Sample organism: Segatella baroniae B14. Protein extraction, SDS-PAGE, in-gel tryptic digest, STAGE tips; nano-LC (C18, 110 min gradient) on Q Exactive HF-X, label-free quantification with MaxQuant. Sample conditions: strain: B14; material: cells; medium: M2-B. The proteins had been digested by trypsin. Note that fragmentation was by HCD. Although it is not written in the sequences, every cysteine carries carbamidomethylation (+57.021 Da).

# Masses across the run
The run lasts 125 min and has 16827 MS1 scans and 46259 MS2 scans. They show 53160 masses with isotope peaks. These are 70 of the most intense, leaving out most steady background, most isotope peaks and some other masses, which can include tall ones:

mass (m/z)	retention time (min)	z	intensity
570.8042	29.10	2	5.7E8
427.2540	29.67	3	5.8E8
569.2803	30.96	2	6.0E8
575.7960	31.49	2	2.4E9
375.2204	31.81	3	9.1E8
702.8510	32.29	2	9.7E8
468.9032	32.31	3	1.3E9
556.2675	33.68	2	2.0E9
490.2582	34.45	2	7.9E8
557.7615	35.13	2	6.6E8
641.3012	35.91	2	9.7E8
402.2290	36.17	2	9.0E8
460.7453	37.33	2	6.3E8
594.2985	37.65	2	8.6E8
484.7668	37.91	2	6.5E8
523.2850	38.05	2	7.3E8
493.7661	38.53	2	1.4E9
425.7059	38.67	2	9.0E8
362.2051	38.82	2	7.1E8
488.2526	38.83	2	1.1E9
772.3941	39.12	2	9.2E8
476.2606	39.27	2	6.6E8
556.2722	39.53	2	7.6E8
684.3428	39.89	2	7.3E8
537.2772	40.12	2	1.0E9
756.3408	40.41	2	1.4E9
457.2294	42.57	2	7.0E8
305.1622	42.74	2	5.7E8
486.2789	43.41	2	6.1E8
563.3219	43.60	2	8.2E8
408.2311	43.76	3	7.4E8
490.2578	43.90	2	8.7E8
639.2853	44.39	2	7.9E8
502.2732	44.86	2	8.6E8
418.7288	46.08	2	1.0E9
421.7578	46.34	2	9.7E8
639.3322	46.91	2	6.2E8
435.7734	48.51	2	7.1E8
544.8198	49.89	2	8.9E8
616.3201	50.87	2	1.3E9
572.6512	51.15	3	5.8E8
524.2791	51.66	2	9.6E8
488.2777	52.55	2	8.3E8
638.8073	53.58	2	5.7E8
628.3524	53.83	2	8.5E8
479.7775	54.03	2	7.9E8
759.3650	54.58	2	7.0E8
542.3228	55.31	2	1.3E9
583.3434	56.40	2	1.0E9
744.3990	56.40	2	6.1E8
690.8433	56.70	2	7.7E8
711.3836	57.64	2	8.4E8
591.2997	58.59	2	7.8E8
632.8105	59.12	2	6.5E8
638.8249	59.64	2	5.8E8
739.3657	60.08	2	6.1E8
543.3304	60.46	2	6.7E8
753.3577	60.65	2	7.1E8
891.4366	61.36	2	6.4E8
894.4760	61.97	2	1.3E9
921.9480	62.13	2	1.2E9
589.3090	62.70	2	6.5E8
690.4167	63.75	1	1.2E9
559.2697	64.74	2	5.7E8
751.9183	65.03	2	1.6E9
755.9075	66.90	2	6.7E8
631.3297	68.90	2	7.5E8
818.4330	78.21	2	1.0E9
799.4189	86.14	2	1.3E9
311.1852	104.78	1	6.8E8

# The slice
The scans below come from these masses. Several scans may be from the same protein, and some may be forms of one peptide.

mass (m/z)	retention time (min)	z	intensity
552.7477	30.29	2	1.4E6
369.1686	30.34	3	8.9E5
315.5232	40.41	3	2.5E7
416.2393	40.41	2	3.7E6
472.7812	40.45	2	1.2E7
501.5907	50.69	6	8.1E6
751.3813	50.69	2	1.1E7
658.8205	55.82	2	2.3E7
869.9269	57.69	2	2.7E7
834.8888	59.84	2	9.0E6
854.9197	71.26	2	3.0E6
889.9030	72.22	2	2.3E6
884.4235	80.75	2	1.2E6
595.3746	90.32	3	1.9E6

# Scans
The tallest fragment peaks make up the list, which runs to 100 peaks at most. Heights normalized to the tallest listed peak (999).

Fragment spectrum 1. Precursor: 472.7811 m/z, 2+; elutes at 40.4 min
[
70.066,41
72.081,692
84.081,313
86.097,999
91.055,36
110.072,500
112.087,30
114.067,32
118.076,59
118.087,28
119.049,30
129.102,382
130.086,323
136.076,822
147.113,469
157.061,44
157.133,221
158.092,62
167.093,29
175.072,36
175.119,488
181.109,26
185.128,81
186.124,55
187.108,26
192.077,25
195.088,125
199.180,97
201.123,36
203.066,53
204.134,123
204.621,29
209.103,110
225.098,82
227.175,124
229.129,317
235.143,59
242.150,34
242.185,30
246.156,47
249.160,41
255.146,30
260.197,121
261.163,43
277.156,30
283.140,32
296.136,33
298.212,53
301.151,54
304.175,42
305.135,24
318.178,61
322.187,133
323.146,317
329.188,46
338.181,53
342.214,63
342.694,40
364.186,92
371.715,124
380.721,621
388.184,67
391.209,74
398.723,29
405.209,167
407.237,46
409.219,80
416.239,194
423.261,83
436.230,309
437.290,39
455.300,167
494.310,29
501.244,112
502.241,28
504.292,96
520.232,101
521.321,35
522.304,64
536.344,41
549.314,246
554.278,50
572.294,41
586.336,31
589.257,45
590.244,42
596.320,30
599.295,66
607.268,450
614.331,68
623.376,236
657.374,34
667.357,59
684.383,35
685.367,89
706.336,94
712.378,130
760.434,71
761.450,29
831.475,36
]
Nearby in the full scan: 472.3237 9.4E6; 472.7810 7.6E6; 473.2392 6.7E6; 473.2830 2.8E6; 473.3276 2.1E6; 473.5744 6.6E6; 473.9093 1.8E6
Marked peaks: 86.097 (Imm-L/I) | 136.076 (Imm-Y) | 380.721 (y6²⁺) | 110.072 (Imm-H) | 147.113 (y1) | 129.102 (y1-H2O) | 130.086 (y1-NH3) | 84.081 (Imm-K-NH3) | 623.376 (y5) | 157.133 (a2) | 416.239 (y7²⁺) | 322.187 (b3) | 371.715 (y6-H2O²⁺) | 260.197 (y2) | 501.244 (int(HSIY)) | 209.103 (int(AH)) | 504.292 (b5-H2O) | 364.186 (int(SIY)) | 685.367 (b6) | 423.261 (y3) | 225.098 (int(HS)) | 185.128 (b2) | 409.219 (b4) | 391.209 (b4-H2O) | 760.434 (y6) | 522.304 (b5) | 667.357 (b6-H2O) | 338.181 (int(HSI)) | 407.237 (y7-H2O²⁺) | 304.175 (b3-H2O) | 249.160 (int(IY-CO)) | 536.344 (y4) | 201.123 (int(SI)) | 831.475 (y7) | 657.374 (a6) | 296.136 (int(AHS)) | 242.185 (y2-H2O) | 277.156 (int(IY)) | 494.310 (a5) | 181.109 (int(AH-CO))
Top hit: LAHSIYLK (confidence 99%)
Source protein: Putative nuclease (PBR_2280, D8DYM2, Segatella baroniae)
Probably mixed in: GHQILYVSDSNGK/3 at m/z 473.24, with 195.088 (b2) | 204.134 (y2) | 318.178 (y3) | 323.146 (b3) | 405.209 (y4) | 436.230 (b4) | 549.314 (b5) | 607.268 (y6) | 706.336 (y7) | 712.378 (b6)

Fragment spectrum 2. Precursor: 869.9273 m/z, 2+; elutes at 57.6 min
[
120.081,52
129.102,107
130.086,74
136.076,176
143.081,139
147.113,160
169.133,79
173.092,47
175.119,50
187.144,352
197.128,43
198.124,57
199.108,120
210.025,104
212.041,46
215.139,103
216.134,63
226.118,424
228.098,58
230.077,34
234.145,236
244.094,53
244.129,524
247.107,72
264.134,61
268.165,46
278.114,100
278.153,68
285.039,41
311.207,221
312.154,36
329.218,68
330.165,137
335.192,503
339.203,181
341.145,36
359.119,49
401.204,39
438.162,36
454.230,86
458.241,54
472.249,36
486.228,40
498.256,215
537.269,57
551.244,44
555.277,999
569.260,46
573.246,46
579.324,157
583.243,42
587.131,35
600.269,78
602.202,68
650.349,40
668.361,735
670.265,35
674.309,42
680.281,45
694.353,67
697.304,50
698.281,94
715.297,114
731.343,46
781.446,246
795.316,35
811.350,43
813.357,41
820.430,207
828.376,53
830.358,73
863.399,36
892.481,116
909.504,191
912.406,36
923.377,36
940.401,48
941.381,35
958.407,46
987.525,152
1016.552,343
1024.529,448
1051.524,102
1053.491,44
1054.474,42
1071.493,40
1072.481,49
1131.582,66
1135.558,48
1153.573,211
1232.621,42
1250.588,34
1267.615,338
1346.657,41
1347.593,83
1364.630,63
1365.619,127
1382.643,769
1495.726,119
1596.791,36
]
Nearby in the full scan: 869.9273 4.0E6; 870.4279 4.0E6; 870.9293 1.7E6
Marked peaks: 555.277 (y5) | 1382.643 (y12) | 668.361 (y6) | 244.129 (b3) | 335.192 (y3) | 1024.529 (y9) | 226.118 (b3-H2O) | 187.144 (int(TI-CO)) | 1267.615 (y11) | 781.446 (y7) | 234.145 (y2) | 498.256 (y4) | 1153.573 (y10) | 909.504 (y8) | 339.203 (b4-H2O) | 136.076 (Imm-Y) | 147.113 (y1) | 143.081 (b2) | 330.165 (int(TID)) | 1365.619 (y12-NH3) | 1495.726 (y13) | 892.481 (y8-NH3) | 129.102 (y1-H2O) | 215.139 (int(TI)) | 454.230 (b5-H2O) | 130.086 (y1-NH3) | 830.358 (b8) | 1364.630 (y12-H2O) | 216.134 (a3) | 537.269 (y5-H2O) | 244.094 (int(NE)) | 359.119 (int(DNE)) | 1135.558 (y10-H2O) | 940.401 (b9-H2O) | 173.092 (int(AT)) | 569.260 (b6-NH3) | 958.407 (b9) | 1053.491 (b10-H2O) | 197.128 (int(TI-H2O)) | 1054.474 (b10-NH3) | 1071.493 (b10) | 650.349 (y6-H2O) | 401.204 (int(ATID)) | 312.154 (int(TID-H2O)) | 941.381 (b9-NH3) | 230.077 (int(DN)) | 1250.588 (y11-NH3)
Top hit: AATIDNEDQILGYTSK (confidence 99%)
Source protein: Putative nuclease (PBR_2280, D8DYM2, Segatella baroniae)

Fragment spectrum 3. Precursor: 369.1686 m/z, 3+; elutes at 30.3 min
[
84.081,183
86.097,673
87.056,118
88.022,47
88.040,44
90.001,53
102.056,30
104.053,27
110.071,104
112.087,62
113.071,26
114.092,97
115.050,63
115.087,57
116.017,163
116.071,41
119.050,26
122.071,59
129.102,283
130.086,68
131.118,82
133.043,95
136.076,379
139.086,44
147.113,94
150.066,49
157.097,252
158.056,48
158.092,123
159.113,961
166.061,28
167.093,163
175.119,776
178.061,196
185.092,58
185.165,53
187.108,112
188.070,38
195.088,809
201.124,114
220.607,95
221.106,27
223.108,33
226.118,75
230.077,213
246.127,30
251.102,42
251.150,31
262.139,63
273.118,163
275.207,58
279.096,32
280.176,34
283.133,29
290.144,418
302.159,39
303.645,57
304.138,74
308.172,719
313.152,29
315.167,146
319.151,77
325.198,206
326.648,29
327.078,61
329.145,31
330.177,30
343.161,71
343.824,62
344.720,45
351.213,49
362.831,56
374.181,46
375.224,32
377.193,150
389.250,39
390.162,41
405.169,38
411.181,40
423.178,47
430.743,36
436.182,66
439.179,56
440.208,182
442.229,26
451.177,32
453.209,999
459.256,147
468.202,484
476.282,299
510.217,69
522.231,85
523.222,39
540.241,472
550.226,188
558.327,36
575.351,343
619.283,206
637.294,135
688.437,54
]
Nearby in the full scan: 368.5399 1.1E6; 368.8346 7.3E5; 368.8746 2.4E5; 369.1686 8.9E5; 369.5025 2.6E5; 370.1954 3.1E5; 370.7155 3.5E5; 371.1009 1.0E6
Marked peaks: 453.209 (y3) | 195.088 (b2) | 175.119 (y1) | 308.172 (b3) | 86.097 (Imm-L/I) | 468.202 (b4) | 540.241 (y4) | 290.144 (y2) | 136.076 (Imm-Y) | 157.097 (int(PS-CO)) | 619.283 (y5-H2O) | 440.208 (a4) | 167.093 (a2) | 273.118 (y2-NH3) | 637.294 (y5) | 158.092 (y1-NH3) | 110.071 (Imm-H) | 133.043 (Imm-C(cam)) | 522.231 (y4-H2O) | 319.151 (y5²⁺) | 436.182 (y3-NH3) | 112.087 (Imm-R-NH3) | 185.092 (int(PS)) | 362.831 (p-H2O³⁺) | 88.040 (Imm-D) | 251.102 (int(SY)) | 390.162 (y6-H2O²⁺) | 411.181 (int(HLC)) | 280.176 (a3) | 223.108 (int(SY-CO)) | 279.096 (int(YD)) | 251.150 (int(HL)) | 326.648 (b6²⁺) | 283.133 (b5²⁺)
Top hit: GHLCPSYDR as its M+1 isotope (confidence 99%)
Source protein: Putative nuclease (PBR_2280, D8DYM2, Segatella baroniae)

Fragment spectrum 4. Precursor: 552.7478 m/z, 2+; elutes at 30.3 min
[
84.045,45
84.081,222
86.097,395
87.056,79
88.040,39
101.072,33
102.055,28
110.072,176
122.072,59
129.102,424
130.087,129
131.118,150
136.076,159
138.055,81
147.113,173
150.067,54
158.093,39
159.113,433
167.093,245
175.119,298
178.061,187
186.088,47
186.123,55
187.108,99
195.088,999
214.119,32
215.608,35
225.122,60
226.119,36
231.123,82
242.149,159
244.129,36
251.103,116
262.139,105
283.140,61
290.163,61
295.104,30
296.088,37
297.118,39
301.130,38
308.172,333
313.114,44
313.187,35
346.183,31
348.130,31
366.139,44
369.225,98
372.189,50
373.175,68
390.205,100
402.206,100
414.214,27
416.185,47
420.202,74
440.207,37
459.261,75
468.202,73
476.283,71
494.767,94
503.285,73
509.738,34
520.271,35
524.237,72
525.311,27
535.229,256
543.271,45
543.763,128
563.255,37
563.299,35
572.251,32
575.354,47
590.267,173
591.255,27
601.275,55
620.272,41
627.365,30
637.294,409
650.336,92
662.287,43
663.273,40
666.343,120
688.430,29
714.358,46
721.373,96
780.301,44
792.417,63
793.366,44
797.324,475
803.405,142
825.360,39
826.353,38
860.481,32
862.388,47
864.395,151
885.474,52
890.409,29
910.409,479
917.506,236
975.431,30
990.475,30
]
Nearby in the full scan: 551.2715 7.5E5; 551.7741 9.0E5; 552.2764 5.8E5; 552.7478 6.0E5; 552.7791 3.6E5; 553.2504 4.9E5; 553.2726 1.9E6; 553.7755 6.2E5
Marked peaks: 195.088 (b2) | 910.409 (y7) | 797.324 (y6) | 637.294 (y5) | 86.097 (Imm-L/I) | 308.172 (b3) | 175.119 (y1) | 167.093 (a2) | 110.072 (Imm-H) | 136.076 (Imm-Y) | 468.202 (b4) | 524.237 (y8²⁺) | 290.163 (b3-H2O) | 780.301 (y6-NH3) | 620.272 (y5-NH3) | 158.093 (y1-NH3) | 88.040 (Imm-D) | 440.207 (a4)
Top hit: GHLCPSYDR (confidence 99%)
Source protein: Putative nuclease (PBR_2280, D8DYM2, Segatella baroniae)

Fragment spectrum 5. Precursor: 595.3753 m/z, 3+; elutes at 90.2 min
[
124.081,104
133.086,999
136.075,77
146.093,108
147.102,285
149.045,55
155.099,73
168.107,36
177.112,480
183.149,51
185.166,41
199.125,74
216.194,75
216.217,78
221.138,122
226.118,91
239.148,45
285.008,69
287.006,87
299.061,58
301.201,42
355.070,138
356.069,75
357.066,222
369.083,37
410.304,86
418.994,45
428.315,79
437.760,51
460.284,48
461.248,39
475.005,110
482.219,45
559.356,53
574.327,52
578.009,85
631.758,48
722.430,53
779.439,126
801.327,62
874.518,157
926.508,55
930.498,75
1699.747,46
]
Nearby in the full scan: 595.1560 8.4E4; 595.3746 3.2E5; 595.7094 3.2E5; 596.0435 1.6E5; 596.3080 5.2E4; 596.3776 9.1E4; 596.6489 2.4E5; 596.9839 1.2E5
Marked peaks: none made
Top hit: no confident match

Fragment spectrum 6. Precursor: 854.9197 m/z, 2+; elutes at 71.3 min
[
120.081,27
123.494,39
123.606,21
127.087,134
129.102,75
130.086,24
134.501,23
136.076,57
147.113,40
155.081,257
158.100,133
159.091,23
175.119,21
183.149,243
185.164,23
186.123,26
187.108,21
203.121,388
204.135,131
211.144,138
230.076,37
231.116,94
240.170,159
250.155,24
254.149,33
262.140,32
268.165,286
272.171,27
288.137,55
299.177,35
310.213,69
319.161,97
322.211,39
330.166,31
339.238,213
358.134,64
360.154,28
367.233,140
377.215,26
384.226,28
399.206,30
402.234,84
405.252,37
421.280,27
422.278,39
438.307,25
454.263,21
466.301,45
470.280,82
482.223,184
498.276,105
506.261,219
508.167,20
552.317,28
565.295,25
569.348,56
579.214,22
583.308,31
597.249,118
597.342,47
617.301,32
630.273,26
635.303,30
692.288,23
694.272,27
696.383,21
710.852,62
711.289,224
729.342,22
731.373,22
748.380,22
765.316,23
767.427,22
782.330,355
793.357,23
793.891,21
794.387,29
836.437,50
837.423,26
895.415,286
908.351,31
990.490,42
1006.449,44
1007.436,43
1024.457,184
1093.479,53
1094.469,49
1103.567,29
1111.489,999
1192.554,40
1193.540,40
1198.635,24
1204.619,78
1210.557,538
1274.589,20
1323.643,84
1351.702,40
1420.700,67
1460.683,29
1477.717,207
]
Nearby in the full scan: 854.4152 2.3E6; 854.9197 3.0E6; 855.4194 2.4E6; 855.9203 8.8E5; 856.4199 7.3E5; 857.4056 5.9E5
Marked peaks: 1111.489 (y10) | 1210.557 (y11) | 203.121 (a2) | 782.330 (y7) | 268.165 (int(GPI)) | 895.415 (y8) | 155.081 (int(GP)) | 183.149 (int(PI-CO)) | 711.289 (y6) | 1477.717 (y14) | 1024.457 (y9) | 482.223 (y4) | 367.233 (int(VGPI)) | 211.144 (int(PI)) | 127.087 (int(GP-CO)) | 204.135 (y2) | 597.249 (y5) | 498.276 (b5) | 319.161 (y3) | 231.116 (b2) | 1323.643 (y12) | 470.280 (a5) | 129.102 (y1-H2O) | 310.213 (int(PIV)) | 1420.700 (y13) | 710.852 (y13²⁺) | 136.076 (Imm-Y) | 569.348 (a6) | 288.137 (b3) | 1093.479 (y10-H2O) | 1094.469 (y10-NH3) | 597.342 (b6) | 1006.449 (y9-H2O) | 1007.436 (y9-NH3) | 147.113 (y1) | 1193.540 (y11-NH3) | 1192.554 (y11-H2O) | 230.076 (int(ND)) | 254.149 (int(VGP)) | 330.166 (int(SEL)) | 1460.683 (y14-NH3) | 694.272 (y6-NH3) | 186.123 (y2-H2O) | 130.086 (y1-NH3) | 187.108 (y2-NH3) | 508.167 (int(NDYD))
Top hit: MVGPIVSELANDYDGK as its M+1 isotope (confidence 90%)
Source protein: Thioredoxin (trx, D8DVT8, Segatella baroniae)

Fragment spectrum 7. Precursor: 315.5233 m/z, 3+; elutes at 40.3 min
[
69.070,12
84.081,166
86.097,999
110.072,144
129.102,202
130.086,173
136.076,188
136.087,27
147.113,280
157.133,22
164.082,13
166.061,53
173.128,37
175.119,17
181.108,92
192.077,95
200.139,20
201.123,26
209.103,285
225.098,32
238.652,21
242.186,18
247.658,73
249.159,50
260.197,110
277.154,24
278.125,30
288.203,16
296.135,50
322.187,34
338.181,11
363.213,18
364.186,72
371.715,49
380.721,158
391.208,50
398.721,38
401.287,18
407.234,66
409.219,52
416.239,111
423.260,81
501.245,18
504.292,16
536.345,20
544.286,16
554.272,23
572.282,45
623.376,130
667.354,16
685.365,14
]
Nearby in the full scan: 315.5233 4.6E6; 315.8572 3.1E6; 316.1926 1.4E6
Same neutral mass as scan 1, at another charge and at about the same time. Recurring here: scan 1's b6, y1, y2, y3, y4, y5, y6²⁺ and y7²⁺.
Marked peaks: 86.097 (Imm-L/I) | 209.103 (int(AH)) | 147.113 (y1) | 129.102 (y1-H2O) | 136.076 (Imm-Y) | 130.086 (y1-NH3) | 84.081 (Imm-K-NH3) | 380.721 (y6²⁺) | 110.072 (Imm-H) | 623.376 (y5) | 416.239 (y7²⁺) | 260.197 (y2) | 181.108 (int(AH-CO)) | 423.260 (y3) | 364.186 (int(SIY)) | 407.234 (y7-H2O²⁺) | 409.219 (b4) | 391.208 (b4-H2O) | 249.159 (int(IY-CO)) | 296.135 (int(AHS)) | 371.715 (y6-H2O²⁺) | 173.128 (int(SI-CO)) | 322.187 (b3) | 225.098 (int(HS)) | 278.125 (int(AHS-H2O)) | 201.123 (int(SI)) | 277.154 (int(IY)) | 157.133 (a2) | 536.345 (y4) | 242.186 (y2-H2O) | 501.245 (int(HSIY)) | 667.354 (b6-H2O) | 504.292 (b5-H2O) | 685.365 (b6) | 338.181 (int(HSI))
Top hit: LAHSIYLK (confidence 99%)
Source protein: Putative nuclease (PBR_2280, D8DYM2, Segatella baroniae)

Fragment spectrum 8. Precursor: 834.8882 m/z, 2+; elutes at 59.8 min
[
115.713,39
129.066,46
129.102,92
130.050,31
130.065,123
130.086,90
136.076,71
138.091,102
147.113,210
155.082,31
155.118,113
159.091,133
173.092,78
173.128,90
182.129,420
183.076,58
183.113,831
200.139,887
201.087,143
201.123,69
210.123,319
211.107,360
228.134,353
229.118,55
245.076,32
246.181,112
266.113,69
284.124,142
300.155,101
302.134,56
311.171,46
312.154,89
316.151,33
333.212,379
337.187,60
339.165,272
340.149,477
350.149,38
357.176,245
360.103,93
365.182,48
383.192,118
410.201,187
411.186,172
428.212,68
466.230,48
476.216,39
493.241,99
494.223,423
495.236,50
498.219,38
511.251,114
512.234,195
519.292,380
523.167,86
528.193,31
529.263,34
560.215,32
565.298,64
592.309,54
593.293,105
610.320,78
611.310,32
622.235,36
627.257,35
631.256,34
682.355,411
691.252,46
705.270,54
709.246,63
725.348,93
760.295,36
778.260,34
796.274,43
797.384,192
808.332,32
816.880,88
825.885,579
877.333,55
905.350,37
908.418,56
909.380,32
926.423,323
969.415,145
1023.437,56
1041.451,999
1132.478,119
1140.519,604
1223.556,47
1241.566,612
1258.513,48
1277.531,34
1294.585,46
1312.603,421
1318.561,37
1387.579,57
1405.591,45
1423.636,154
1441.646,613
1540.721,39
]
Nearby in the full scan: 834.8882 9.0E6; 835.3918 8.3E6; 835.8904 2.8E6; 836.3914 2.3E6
Marked peaks: 1041.451 (y8) | 200.139 (a2) | 183.113 (int(TV-H2O)) | 1441.646 (y12) | 1241.566 (y10) | 1140.519 (y9) | 825.885 (p-H2O²⁺) | 340.149 (b3-NH3) | 1312.603 (y11) | 682.355 (y5) | 519.292 (y4) | 333.212 (y3) | 211.107 (b2-NH3) | 228.134 (b2) | 926.423 (y7) | 210.123 (b2-H2O) | 339.165 (b3-H2O) | 357.176 (b3) | 147.113 (y1) | 512.234 (b5-NH3) | 797.384 (y6) | 410.201 (b4-H2O) | 411.186 (b4-NH3) | 1423.636 (y12-H2O) | 969.415 (b9-H2O) | 201.087 (int(EA)) | 284.124 (int(EAT-H2O)) | 159.091 (Imm-W) | 1132.478 (b10-H2O) | 511.251 (b5-H2O) | 246.181 (y2) | 300.155 (int(VEA)) | 725.348 (b7-H2O) | 360.103 (int(DED)) | 129.102 (y1-H2O) | 130.086 (y1-NH3) | 173.128 (int(TV-CO)) | 523.167 (int(DEDY)) | 610.320 (b6-H2O) | 173.092 (int(AT)) | 136.076 (Imm-Y) | 201.123 (int(TV)) | 428.212 (b4) | 183.076 (int(EA-H2O)) | 1023.437 (y8-H2O) | 908.418 (y7-H2O) | 302.134 (int(EAT)) | 229.118 (int(VE)) | 1223.556 (y10-H2O) | 1294.585 (y11-H2O) | 1405.591 (b12-H2O) | 1540.721 (y13) | 350.149 (int(YW)) | 1318.561 (b11-H2O) | 529.263 (b5) | 316.151 (int(TVD)) | 245.076 (int(DE)) | 155.082 (int(AT-H2O))
Top hit: QVEATVDEDYWSVK (confidence 99%)
Source protein: Putative nuclease (PBR_2280, D8DYM2, Segatella baroniae)

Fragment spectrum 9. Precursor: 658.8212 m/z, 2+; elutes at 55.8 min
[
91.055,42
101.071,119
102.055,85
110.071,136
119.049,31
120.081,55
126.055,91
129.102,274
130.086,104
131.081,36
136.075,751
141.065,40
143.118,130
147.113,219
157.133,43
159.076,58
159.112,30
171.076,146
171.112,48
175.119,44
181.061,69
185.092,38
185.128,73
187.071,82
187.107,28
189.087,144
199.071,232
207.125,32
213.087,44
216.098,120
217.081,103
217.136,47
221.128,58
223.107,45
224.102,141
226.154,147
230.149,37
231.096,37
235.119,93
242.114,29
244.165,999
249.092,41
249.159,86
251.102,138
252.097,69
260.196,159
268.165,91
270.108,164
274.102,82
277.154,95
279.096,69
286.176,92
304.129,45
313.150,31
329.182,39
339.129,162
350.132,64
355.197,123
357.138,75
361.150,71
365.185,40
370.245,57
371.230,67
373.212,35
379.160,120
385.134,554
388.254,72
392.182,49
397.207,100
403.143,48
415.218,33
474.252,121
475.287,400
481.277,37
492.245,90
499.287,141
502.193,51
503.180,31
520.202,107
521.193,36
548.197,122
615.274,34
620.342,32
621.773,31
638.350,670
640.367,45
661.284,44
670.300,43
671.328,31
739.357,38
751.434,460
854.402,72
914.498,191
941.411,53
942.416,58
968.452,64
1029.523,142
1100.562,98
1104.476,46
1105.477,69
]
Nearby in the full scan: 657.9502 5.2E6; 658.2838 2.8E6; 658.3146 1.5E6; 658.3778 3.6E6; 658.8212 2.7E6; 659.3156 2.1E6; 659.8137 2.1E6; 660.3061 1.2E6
Marked peaks: 136.075 (Imm-Y) | 638.350 (y5) | 385.134 (b4-H2O) | 751.434 (y6) | 475.287 (y4) | 129.102 (y1-H2O) | 199.071 (b2-H2O) | 147.113 (y1) | 914.498 (y7) | 270.108 (b3-H2O) | 260.196 (y2) | 189.087 (a2) | 1029.523 (y8) | 251.102 (int(YS)) | 548.197 (b5-H2O) | 216.098 (int(SQ)) | 379.160 (int(YSQ)) | 101.071 (Imm-Q) | 130.086 (y1-NH3) | 217.081 (b2) | 1100.562 (y9) | 277.154 (int(YL)) | 492.245 (int(LYSQ)) | 249.159 (int(YL-CO)) | 102.055 (a1) | 187.071 (int(AD)) | 274.102 (int(SAD)) | 388.254 (y3) | 361.150 (int(YSQ-H2O)) | 279.096 (int(DY)) | 371.230 (y3-NH3) | 350.132 (int(ADY)) | 159.076 (int(SA)) | 370.245 (y3-H2O) | 392.182 (int(DYL)) | 403.143 (b4) | 223.107 (int(YS-CO)) | 661.284 (b6-H2O) | 141.065 (int(SA-H2O)) | 329.182 (int(SQI)) | 131.081 (int(SA-CO)) | 620.342 (y5-H2O)
Top hit: ESADYLYSQIK (confidence 99%)
Source protein: Putative nuclease (PBR_2280, D8DYM2, Segatella baroniae)

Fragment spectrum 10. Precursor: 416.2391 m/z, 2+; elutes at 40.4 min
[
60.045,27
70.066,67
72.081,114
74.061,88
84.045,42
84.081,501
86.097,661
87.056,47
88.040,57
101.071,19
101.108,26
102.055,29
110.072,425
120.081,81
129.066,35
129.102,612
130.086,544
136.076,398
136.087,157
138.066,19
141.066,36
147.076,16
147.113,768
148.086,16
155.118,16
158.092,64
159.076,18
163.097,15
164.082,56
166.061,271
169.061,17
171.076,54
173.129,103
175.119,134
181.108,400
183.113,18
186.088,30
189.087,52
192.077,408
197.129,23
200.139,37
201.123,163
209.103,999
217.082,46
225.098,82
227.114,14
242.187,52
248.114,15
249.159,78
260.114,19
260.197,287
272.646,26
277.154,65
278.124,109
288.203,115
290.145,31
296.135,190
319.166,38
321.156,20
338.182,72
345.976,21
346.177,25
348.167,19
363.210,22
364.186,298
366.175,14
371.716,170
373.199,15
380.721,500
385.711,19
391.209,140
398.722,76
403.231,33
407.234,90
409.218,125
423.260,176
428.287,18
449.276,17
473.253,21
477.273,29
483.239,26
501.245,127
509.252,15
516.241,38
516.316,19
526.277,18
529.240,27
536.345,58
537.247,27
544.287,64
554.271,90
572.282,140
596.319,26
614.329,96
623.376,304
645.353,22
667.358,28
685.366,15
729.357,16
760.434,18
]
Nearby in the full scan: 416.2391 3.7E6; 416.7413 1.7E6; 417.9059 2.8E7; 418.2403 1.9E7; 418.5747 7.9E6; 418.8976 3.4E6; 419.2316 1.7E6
Compared with scan 1, the neutral mass is about 113.08 Da lighter. Recurring here: scan 1's y1, y2, y3, y4, y5, y6 and y6²⁺. Moved by the same mass: scan 1's b3 to 209.103 (b2 here), b4 to 296.135 (b3 here), b5 to 409.218 (b4 here), b6 to 572.282 (b5 here).
Marked peaks: 209.103 (b2) | 147.113 (y1) | 86.097 (Imm-L/I) | 129.102 (y1-H2O) | 130.086 (y1-NH3) | 84.081 (Imm-K-NH3) | 380.721 (y6²⁺) | 110.072 (Imm-H) | 181.108 (a2) | 136.076 (Imm-Y) | 623.376 (y5) | 364.186 (int(SIY)) | 260.197 (y2) | 296.135 (b3) | 423.260 (y3) | 371.716 (y6-H2O²⁺) | 201.123 (int(SI)) | 572.282 (b5) | 391.209 (b4-H2O) | 501.245 (int(HSIY)) | 409.218 (b4) | 278.124 (b3-H2O) | 173.129 (int(SI-CO)) | 407.234 (p-H2O²⁺) | 554.271 (b5-H2O) | 225.098 (int(HS)) | 249.159 (int(IY-CO)) | 338.182 (int(HSI)) | 277.154 (int(IY)) | 544.287 (a5) | 536.345 (y4) | 242.187 (y2-H2O) | 477.273 (int(SIYL)) | 667.358 (b6-H2O) | 60.045 (Imm-S) | 101.108 (Imm-K) | 346.177 (int(SIY-H2O)) | 183.113 (int(SI-H2O)) | 760.434 (y6) | 685.366 (b6)
Top hit: AHSIYLK (confidence 99%)
Source protein: Putative nuclease (PBR_2280, D8DYM2, Segatella baroniae)

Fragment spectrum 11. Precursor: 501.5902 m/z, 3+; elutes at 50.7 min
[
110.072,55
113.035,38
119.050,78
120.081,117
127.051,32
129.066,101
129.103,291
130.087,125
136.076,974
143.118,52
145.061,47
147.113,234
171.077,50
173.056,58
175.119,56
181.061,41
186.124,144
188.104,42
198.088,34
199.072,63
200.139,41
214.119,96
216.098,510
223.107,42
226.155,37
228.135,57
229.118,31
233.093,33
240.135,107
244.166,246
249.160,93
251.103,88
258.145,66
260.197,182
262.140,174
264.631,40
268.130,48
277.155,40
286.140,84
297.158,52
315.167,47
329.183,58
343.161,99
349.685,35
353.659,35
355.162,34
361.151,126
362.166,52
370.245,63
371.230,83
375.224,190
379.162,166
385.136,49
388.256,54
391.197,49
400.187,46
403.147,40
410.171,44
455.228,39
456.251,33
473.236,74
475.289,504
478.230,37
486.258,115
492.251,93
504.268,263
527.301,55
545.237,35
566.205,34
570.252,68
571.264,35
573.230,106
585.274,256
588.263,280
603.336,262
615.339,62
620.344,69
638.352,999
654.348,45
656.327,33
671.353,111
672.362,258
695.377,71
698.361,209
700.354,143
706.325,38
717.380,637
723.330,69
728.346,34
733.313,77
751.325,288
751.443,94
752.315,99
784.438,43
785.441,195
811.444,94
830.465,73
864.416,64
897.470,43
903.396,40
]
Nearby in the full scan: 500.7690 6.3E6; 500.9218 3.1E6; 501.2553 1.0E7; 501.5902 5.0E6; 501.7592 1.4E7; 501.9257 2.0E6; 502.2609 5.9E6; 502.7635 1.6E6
Marked peaks: 638.352 (y5) | 136.076 (Imm-Y) | 475.289 (y4) | 129.103 (y1-H2O) | 751.325 (b7) | 588.263 (b6) | 147.113 (y1) | 260.197 (y2) | 379.162 (int(YSQ)) | 186.124 (b2) | 361.151 (int(YSQ-H2O)) | 130.087 (y1-NH3) | 751.443 (y6) | 371.230 (y3-NH3) | 733.313 (b7-H2O) | 473.236 (b5) | 620.344 (y5-H2O) | 723.330 (a7) | 570.252 (b6-H2O) | 864.416 (b8) | 370.245 (y3-H2O) | 329.183 (int(SQI)) | 388.256 (y3) | 297.158 (b3-H2O) | 315.167 (b3) | 897.470 (y7-NH3) | 403.147 (int(ESAD)) | 455.228 (b5-H2O)
Top hit: GKESADYLYSQIK as its M+1 isotope (confidence 99%)
Source protein: Putative nuclease (PBR_2280, D8DYM2, Segatella baroniae)

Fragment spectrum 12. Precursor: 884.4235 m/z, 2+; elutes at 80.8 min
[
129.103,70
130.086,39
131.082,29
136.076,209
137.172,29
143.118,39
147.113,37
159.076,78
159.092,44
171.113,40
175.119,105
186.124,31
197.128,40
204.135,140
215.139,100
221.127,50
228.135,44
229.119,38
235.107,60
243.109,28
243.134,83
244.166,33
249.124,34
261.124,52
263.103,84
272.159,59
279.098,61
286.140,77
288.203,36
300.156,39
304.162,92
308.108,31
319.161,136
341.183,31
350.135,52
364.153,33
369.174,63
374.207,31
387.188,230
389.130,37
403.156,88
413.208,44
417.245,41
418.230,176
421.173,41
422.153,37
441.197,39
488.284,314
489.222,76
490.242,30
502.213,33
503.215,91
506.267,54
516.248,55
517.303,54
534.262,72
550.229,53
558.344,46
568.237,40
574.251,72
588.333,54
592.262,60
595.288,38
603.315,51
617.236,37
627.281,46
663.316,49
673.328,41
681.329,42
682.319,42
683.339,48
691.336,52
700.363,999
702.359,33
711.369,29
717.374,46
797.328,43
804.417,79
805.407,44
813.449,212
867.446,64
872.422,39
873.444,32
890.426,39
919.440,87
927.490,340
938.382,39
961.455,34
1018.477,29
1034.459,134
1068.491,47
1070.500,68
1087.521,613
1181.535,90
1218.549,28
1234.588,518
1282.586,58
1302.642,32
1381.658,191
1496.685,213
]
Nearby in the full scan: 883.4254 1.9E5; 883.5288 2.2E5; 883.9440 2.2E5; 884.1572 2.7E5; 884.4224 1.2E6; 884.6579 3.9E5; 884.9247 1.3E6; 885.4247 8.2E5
Marked peaks: 700.363 (y6) | 1087.521 (y9) | 1234.588 (y10) | 927.490 (y8) | 488.284 (y4) | 387.188 (b4) | 1496.685 (y12) | 813.449 (y7) | 1381.658 (y11) | 175.119 (y1) | 304.162 (y2) | 263.103 (int(DF)) | 159.076 (b2) | 286.140 (int(GID)) | 534.262 (b5) | 1070.500 (y9-NH3) | 369.174 (b4-H2O) | 235.107 (int(DF-CO)) | 272.159 (b3) | 516.248 (b5-H2O) | 691.336 (y11²⁺) | 603.315 (y5) | 663.316 (b6-H2O) | 683.339 (y6-NH3) | 1068.491 (b9) | 228.135 (int(NL)) | 682.319 (y11-H2O²⁺) | 681.329 (b6) | 417.245 (y3) | 171.113 (int(GI)) | 300.156 (int(DAI)) | 143.118 (int(GI-CO)) | 938.382 (b8-NH3) | 229.119 (int(ID)) | 422.153 (int(FCN)) | 244.166 (a3) | 308.108 (int(FC)) | 131.082 (a2)
Top hit: TGIDFFCNLPDAIER (confidence 99%)
Source protein: Putative nuclease (PBR_2280, D8DYM2, Segatella baroniae)
Probably mixed in: ELYDAVQAAGANVLEGVSADDYTFDDSEAVVDGK/4 at m/z 884.16, with 147.113 (y1) | 204.135 (y2) | 243.134 (b2) | 319.161 (y3) | 418.230 (y4) | 588.333 (y6) | 592.262 (b5) | 717.374 (y7) | 890.426 (b8) | 919.440 (y9) | 1034.459 (y10) | 1181.535 (y11) | 1282.586 (y12) | 1302.642 (b13)

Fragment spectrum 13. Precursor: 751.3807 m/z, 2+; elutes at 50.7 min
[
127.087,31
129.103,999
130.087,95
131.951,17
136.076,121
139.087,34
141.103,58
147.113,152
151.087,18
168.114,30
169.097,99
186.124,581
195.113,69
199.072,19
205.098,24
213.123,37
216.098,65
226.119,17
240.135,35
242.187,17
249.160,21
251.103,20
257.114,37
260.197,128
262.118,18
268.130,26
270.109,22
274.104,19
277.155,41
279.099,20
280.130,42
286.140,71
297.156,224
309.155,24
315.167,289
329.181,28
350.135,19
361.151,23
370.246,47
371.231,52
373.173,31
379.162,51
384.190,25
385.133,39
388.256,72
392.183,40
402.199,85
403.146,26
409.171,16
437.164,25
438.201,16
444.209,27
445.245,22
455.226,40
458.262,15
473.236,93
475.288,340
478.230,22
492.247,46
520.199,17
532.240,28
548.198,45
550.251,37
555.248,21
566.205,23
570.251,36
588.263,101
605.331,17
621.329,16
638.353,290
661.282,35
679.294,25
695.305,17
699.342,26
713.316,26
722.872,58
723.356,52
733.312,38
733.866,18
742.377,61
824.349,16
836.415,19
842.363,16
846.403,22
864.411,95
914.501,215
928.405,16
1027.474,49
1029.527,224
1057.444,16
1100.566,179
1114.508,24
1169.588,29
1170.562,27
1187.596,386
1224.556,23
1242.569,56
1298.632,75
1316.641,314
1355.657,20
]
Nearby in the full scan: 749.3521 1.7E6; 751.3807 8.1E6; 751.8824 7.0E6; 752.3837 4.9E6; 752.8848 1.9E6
Compared with scan 9, this peptide measures about 185.12 Da heavier. Shared peaks include that scan's y1, y2, y3, y4, y5, y7, y8 and y9. Moved by the same mass: scan 9's b2 to 402.199 (b4 here), b4 to 588.263 (b6 here).
Marked peaks: 129.103 (y1-H2O) | 186.124 (b2) | 1187.596 (y10) | 475.288 (y4) | 1316.641 (y11) | 638.353 (y5) | 315.167 (b3) | 297.156 (b3-H2O) | 1029.527 (y8) | 914.501 (y7) | 1100.566 (y9) | 147.113 (y1) | 260.197 (y2) | 136.076 (Imm-Y) | 588.263 (b6) | 169.097 (b2-NH3) | 864.411 (b8) | 130.087 (y1-NH3) | 473.236 (b5) | 402.199 (b4) | 1298.632 (y11-H2O) | 388.256 (y3) | 216.098 (int(SQ)) | 742.377 (p-H2O²⁺) | 722.872 (y12²⁺) | 1242.569 (b11) | 371.231 (y3-NH3) | 379.162 (int(YSQ)) | 1027.474 (b9) | 370.246 (y3-H2O) | 492.247 (int(LYSQ)) | 277.155 (int(YL)) | 392.183 (int(DYL)) | 455.226 (b5-H2O) | 733.312 (b7-H2O) | 570.251 (b6-H2O) | 168.114 (b2-H2O) | 1169.588 (y10-H2O) | 329.181 (int(SQI)) | 1170.562 (y10-NH3) | 403.146 (int(ESAD)) | 384.190 (b4-H2O) | 1114.508 (b10) | 361.151 (int(YSQ-H2O)) | 1224.556 (b11-H2O) | 846.403 (b8-H2O) | 249.160 (int(YL-CO)) | 555.248 (int(DYLY)) | 279.099 (int(DY)) | 1355.657 (b12) | 251.103 (int(YS)) | 836.415 (a8) | 274.104 (int(SAD)) | 350.135 (int(ADY)) | 242.187 (y2-H2O) | 621.329 (y5-NH3) | 458.262 (y4-NH3)
Top hit: GKESADYLYSQIK (confidence 99%)
Source protein: Putative nuclease (PBR_2280, D8DYM2, Segatella baroniae)

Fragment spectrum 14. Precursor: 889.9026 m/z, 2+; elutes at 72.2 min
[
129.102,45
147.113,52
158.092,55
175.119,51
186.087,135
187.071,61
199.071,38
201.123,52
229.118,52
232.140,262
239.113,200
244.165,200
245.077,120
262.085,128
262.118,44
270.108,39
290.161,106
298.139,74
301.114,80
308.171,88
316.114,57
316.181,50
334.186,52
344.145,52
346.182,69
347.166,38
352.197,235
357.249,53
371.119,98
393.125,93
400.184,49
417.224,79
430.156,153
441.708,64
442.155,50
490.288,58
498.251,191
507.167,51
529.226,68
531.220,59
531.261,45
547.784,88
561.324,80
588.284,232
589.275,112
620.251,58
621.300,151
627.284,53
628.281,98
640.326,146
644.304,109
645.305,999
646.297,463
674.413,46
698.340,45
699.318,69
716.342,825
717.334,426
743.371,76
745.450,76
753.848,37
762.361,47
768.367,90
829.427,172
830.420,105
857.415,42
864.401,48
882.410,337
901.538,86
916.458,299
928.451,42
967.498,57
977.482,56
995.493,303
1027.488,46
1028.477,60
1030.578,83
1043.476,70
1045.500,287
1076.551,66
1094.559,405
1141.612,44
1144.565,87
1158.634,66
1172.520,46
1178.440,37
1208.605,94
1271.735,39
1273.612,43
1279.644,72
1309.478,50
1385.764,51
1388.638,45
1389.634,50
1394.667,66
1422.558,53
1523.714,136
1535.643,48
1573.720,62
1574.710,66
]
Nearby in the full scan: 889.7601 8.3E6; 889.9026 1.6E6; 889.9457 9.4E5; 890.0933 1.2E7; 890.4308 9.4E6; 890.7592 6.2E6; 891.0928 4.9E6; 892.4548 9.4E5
Marked peaks: 244.165 (y2) | 371.119 (b4) | 1422.558 (b13) | 357.249 (y3) | 147.113 (y1) | 442.155 (b5) | 1309.478 (b12) | 1535.643 (b14) | 129.102 (y1-H2O) | 1178.440 (b11)
Top hit: SN[Ammonia-loss]GEASDSYFHMIIPK (confidence 35%); or another sequence or form (confidence 65%)
Source protein: Putative nuclease (PBR_2280, D8DYM2, Segatella baroniae), if the peptide is right

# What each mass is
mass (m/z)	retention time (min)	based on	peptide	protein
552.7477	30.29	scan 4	GHLCPSYDR	Putative nuclease (D8DYM2)
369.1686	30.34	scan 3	GHLCPSYDR as its M+1 isotope	Putative nuclease (D8DYM2)
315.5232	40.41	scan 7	LAHSIYLK	Putative nuclease (D8DYM2)
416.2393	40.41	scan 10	AHSIYLK	Putative nuclease (D8DYM2)
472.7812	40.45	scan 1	LAHSIYLK	Putative nuclease (D8DYM2)
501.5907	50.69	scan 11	GKESADYLYSQIK as its M+1 isotope	Putative nuclease (D8DYM2)
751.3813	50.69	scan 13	GKESADYLYSQIK	Putative nuclease (D8DYM2)
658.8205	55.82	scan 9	ESADYLYSQIK	Putative nuclease (D8DYM2)
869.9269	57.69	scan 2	AATIDNEDQILGYTSK	Putative nuclease (D8DYM2)
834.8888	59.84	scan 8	QVEATVDEDYWSVK	Putative nuclease (D8DYM2)
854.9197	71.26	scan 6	MVGPIVSELANDYDGK as its M+1 isotope	trx
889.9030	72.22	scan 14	SN[Ammonia-loss]GEASDSYFHMIIPK (only a guess)	Putative nuclease (D8DYM2), if the peptide is right
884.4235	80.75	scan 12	TGIDFFCNLPDAIER	Putative nuclease (D8DYM2)
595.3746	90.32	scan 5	unassigned	-

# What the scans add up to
- Scans 1, 2, 3, 4, 7, 8, 9, 10, 11, 12 and 13: 8 peptides of Putative nuclease (PBR_2280, D8DYM2, Segatella baroniae). These scans cover residues 26-33, 67-79, 195-203, 254-269 and 328-356 of its 359 residues. Scan 14 may belong here too.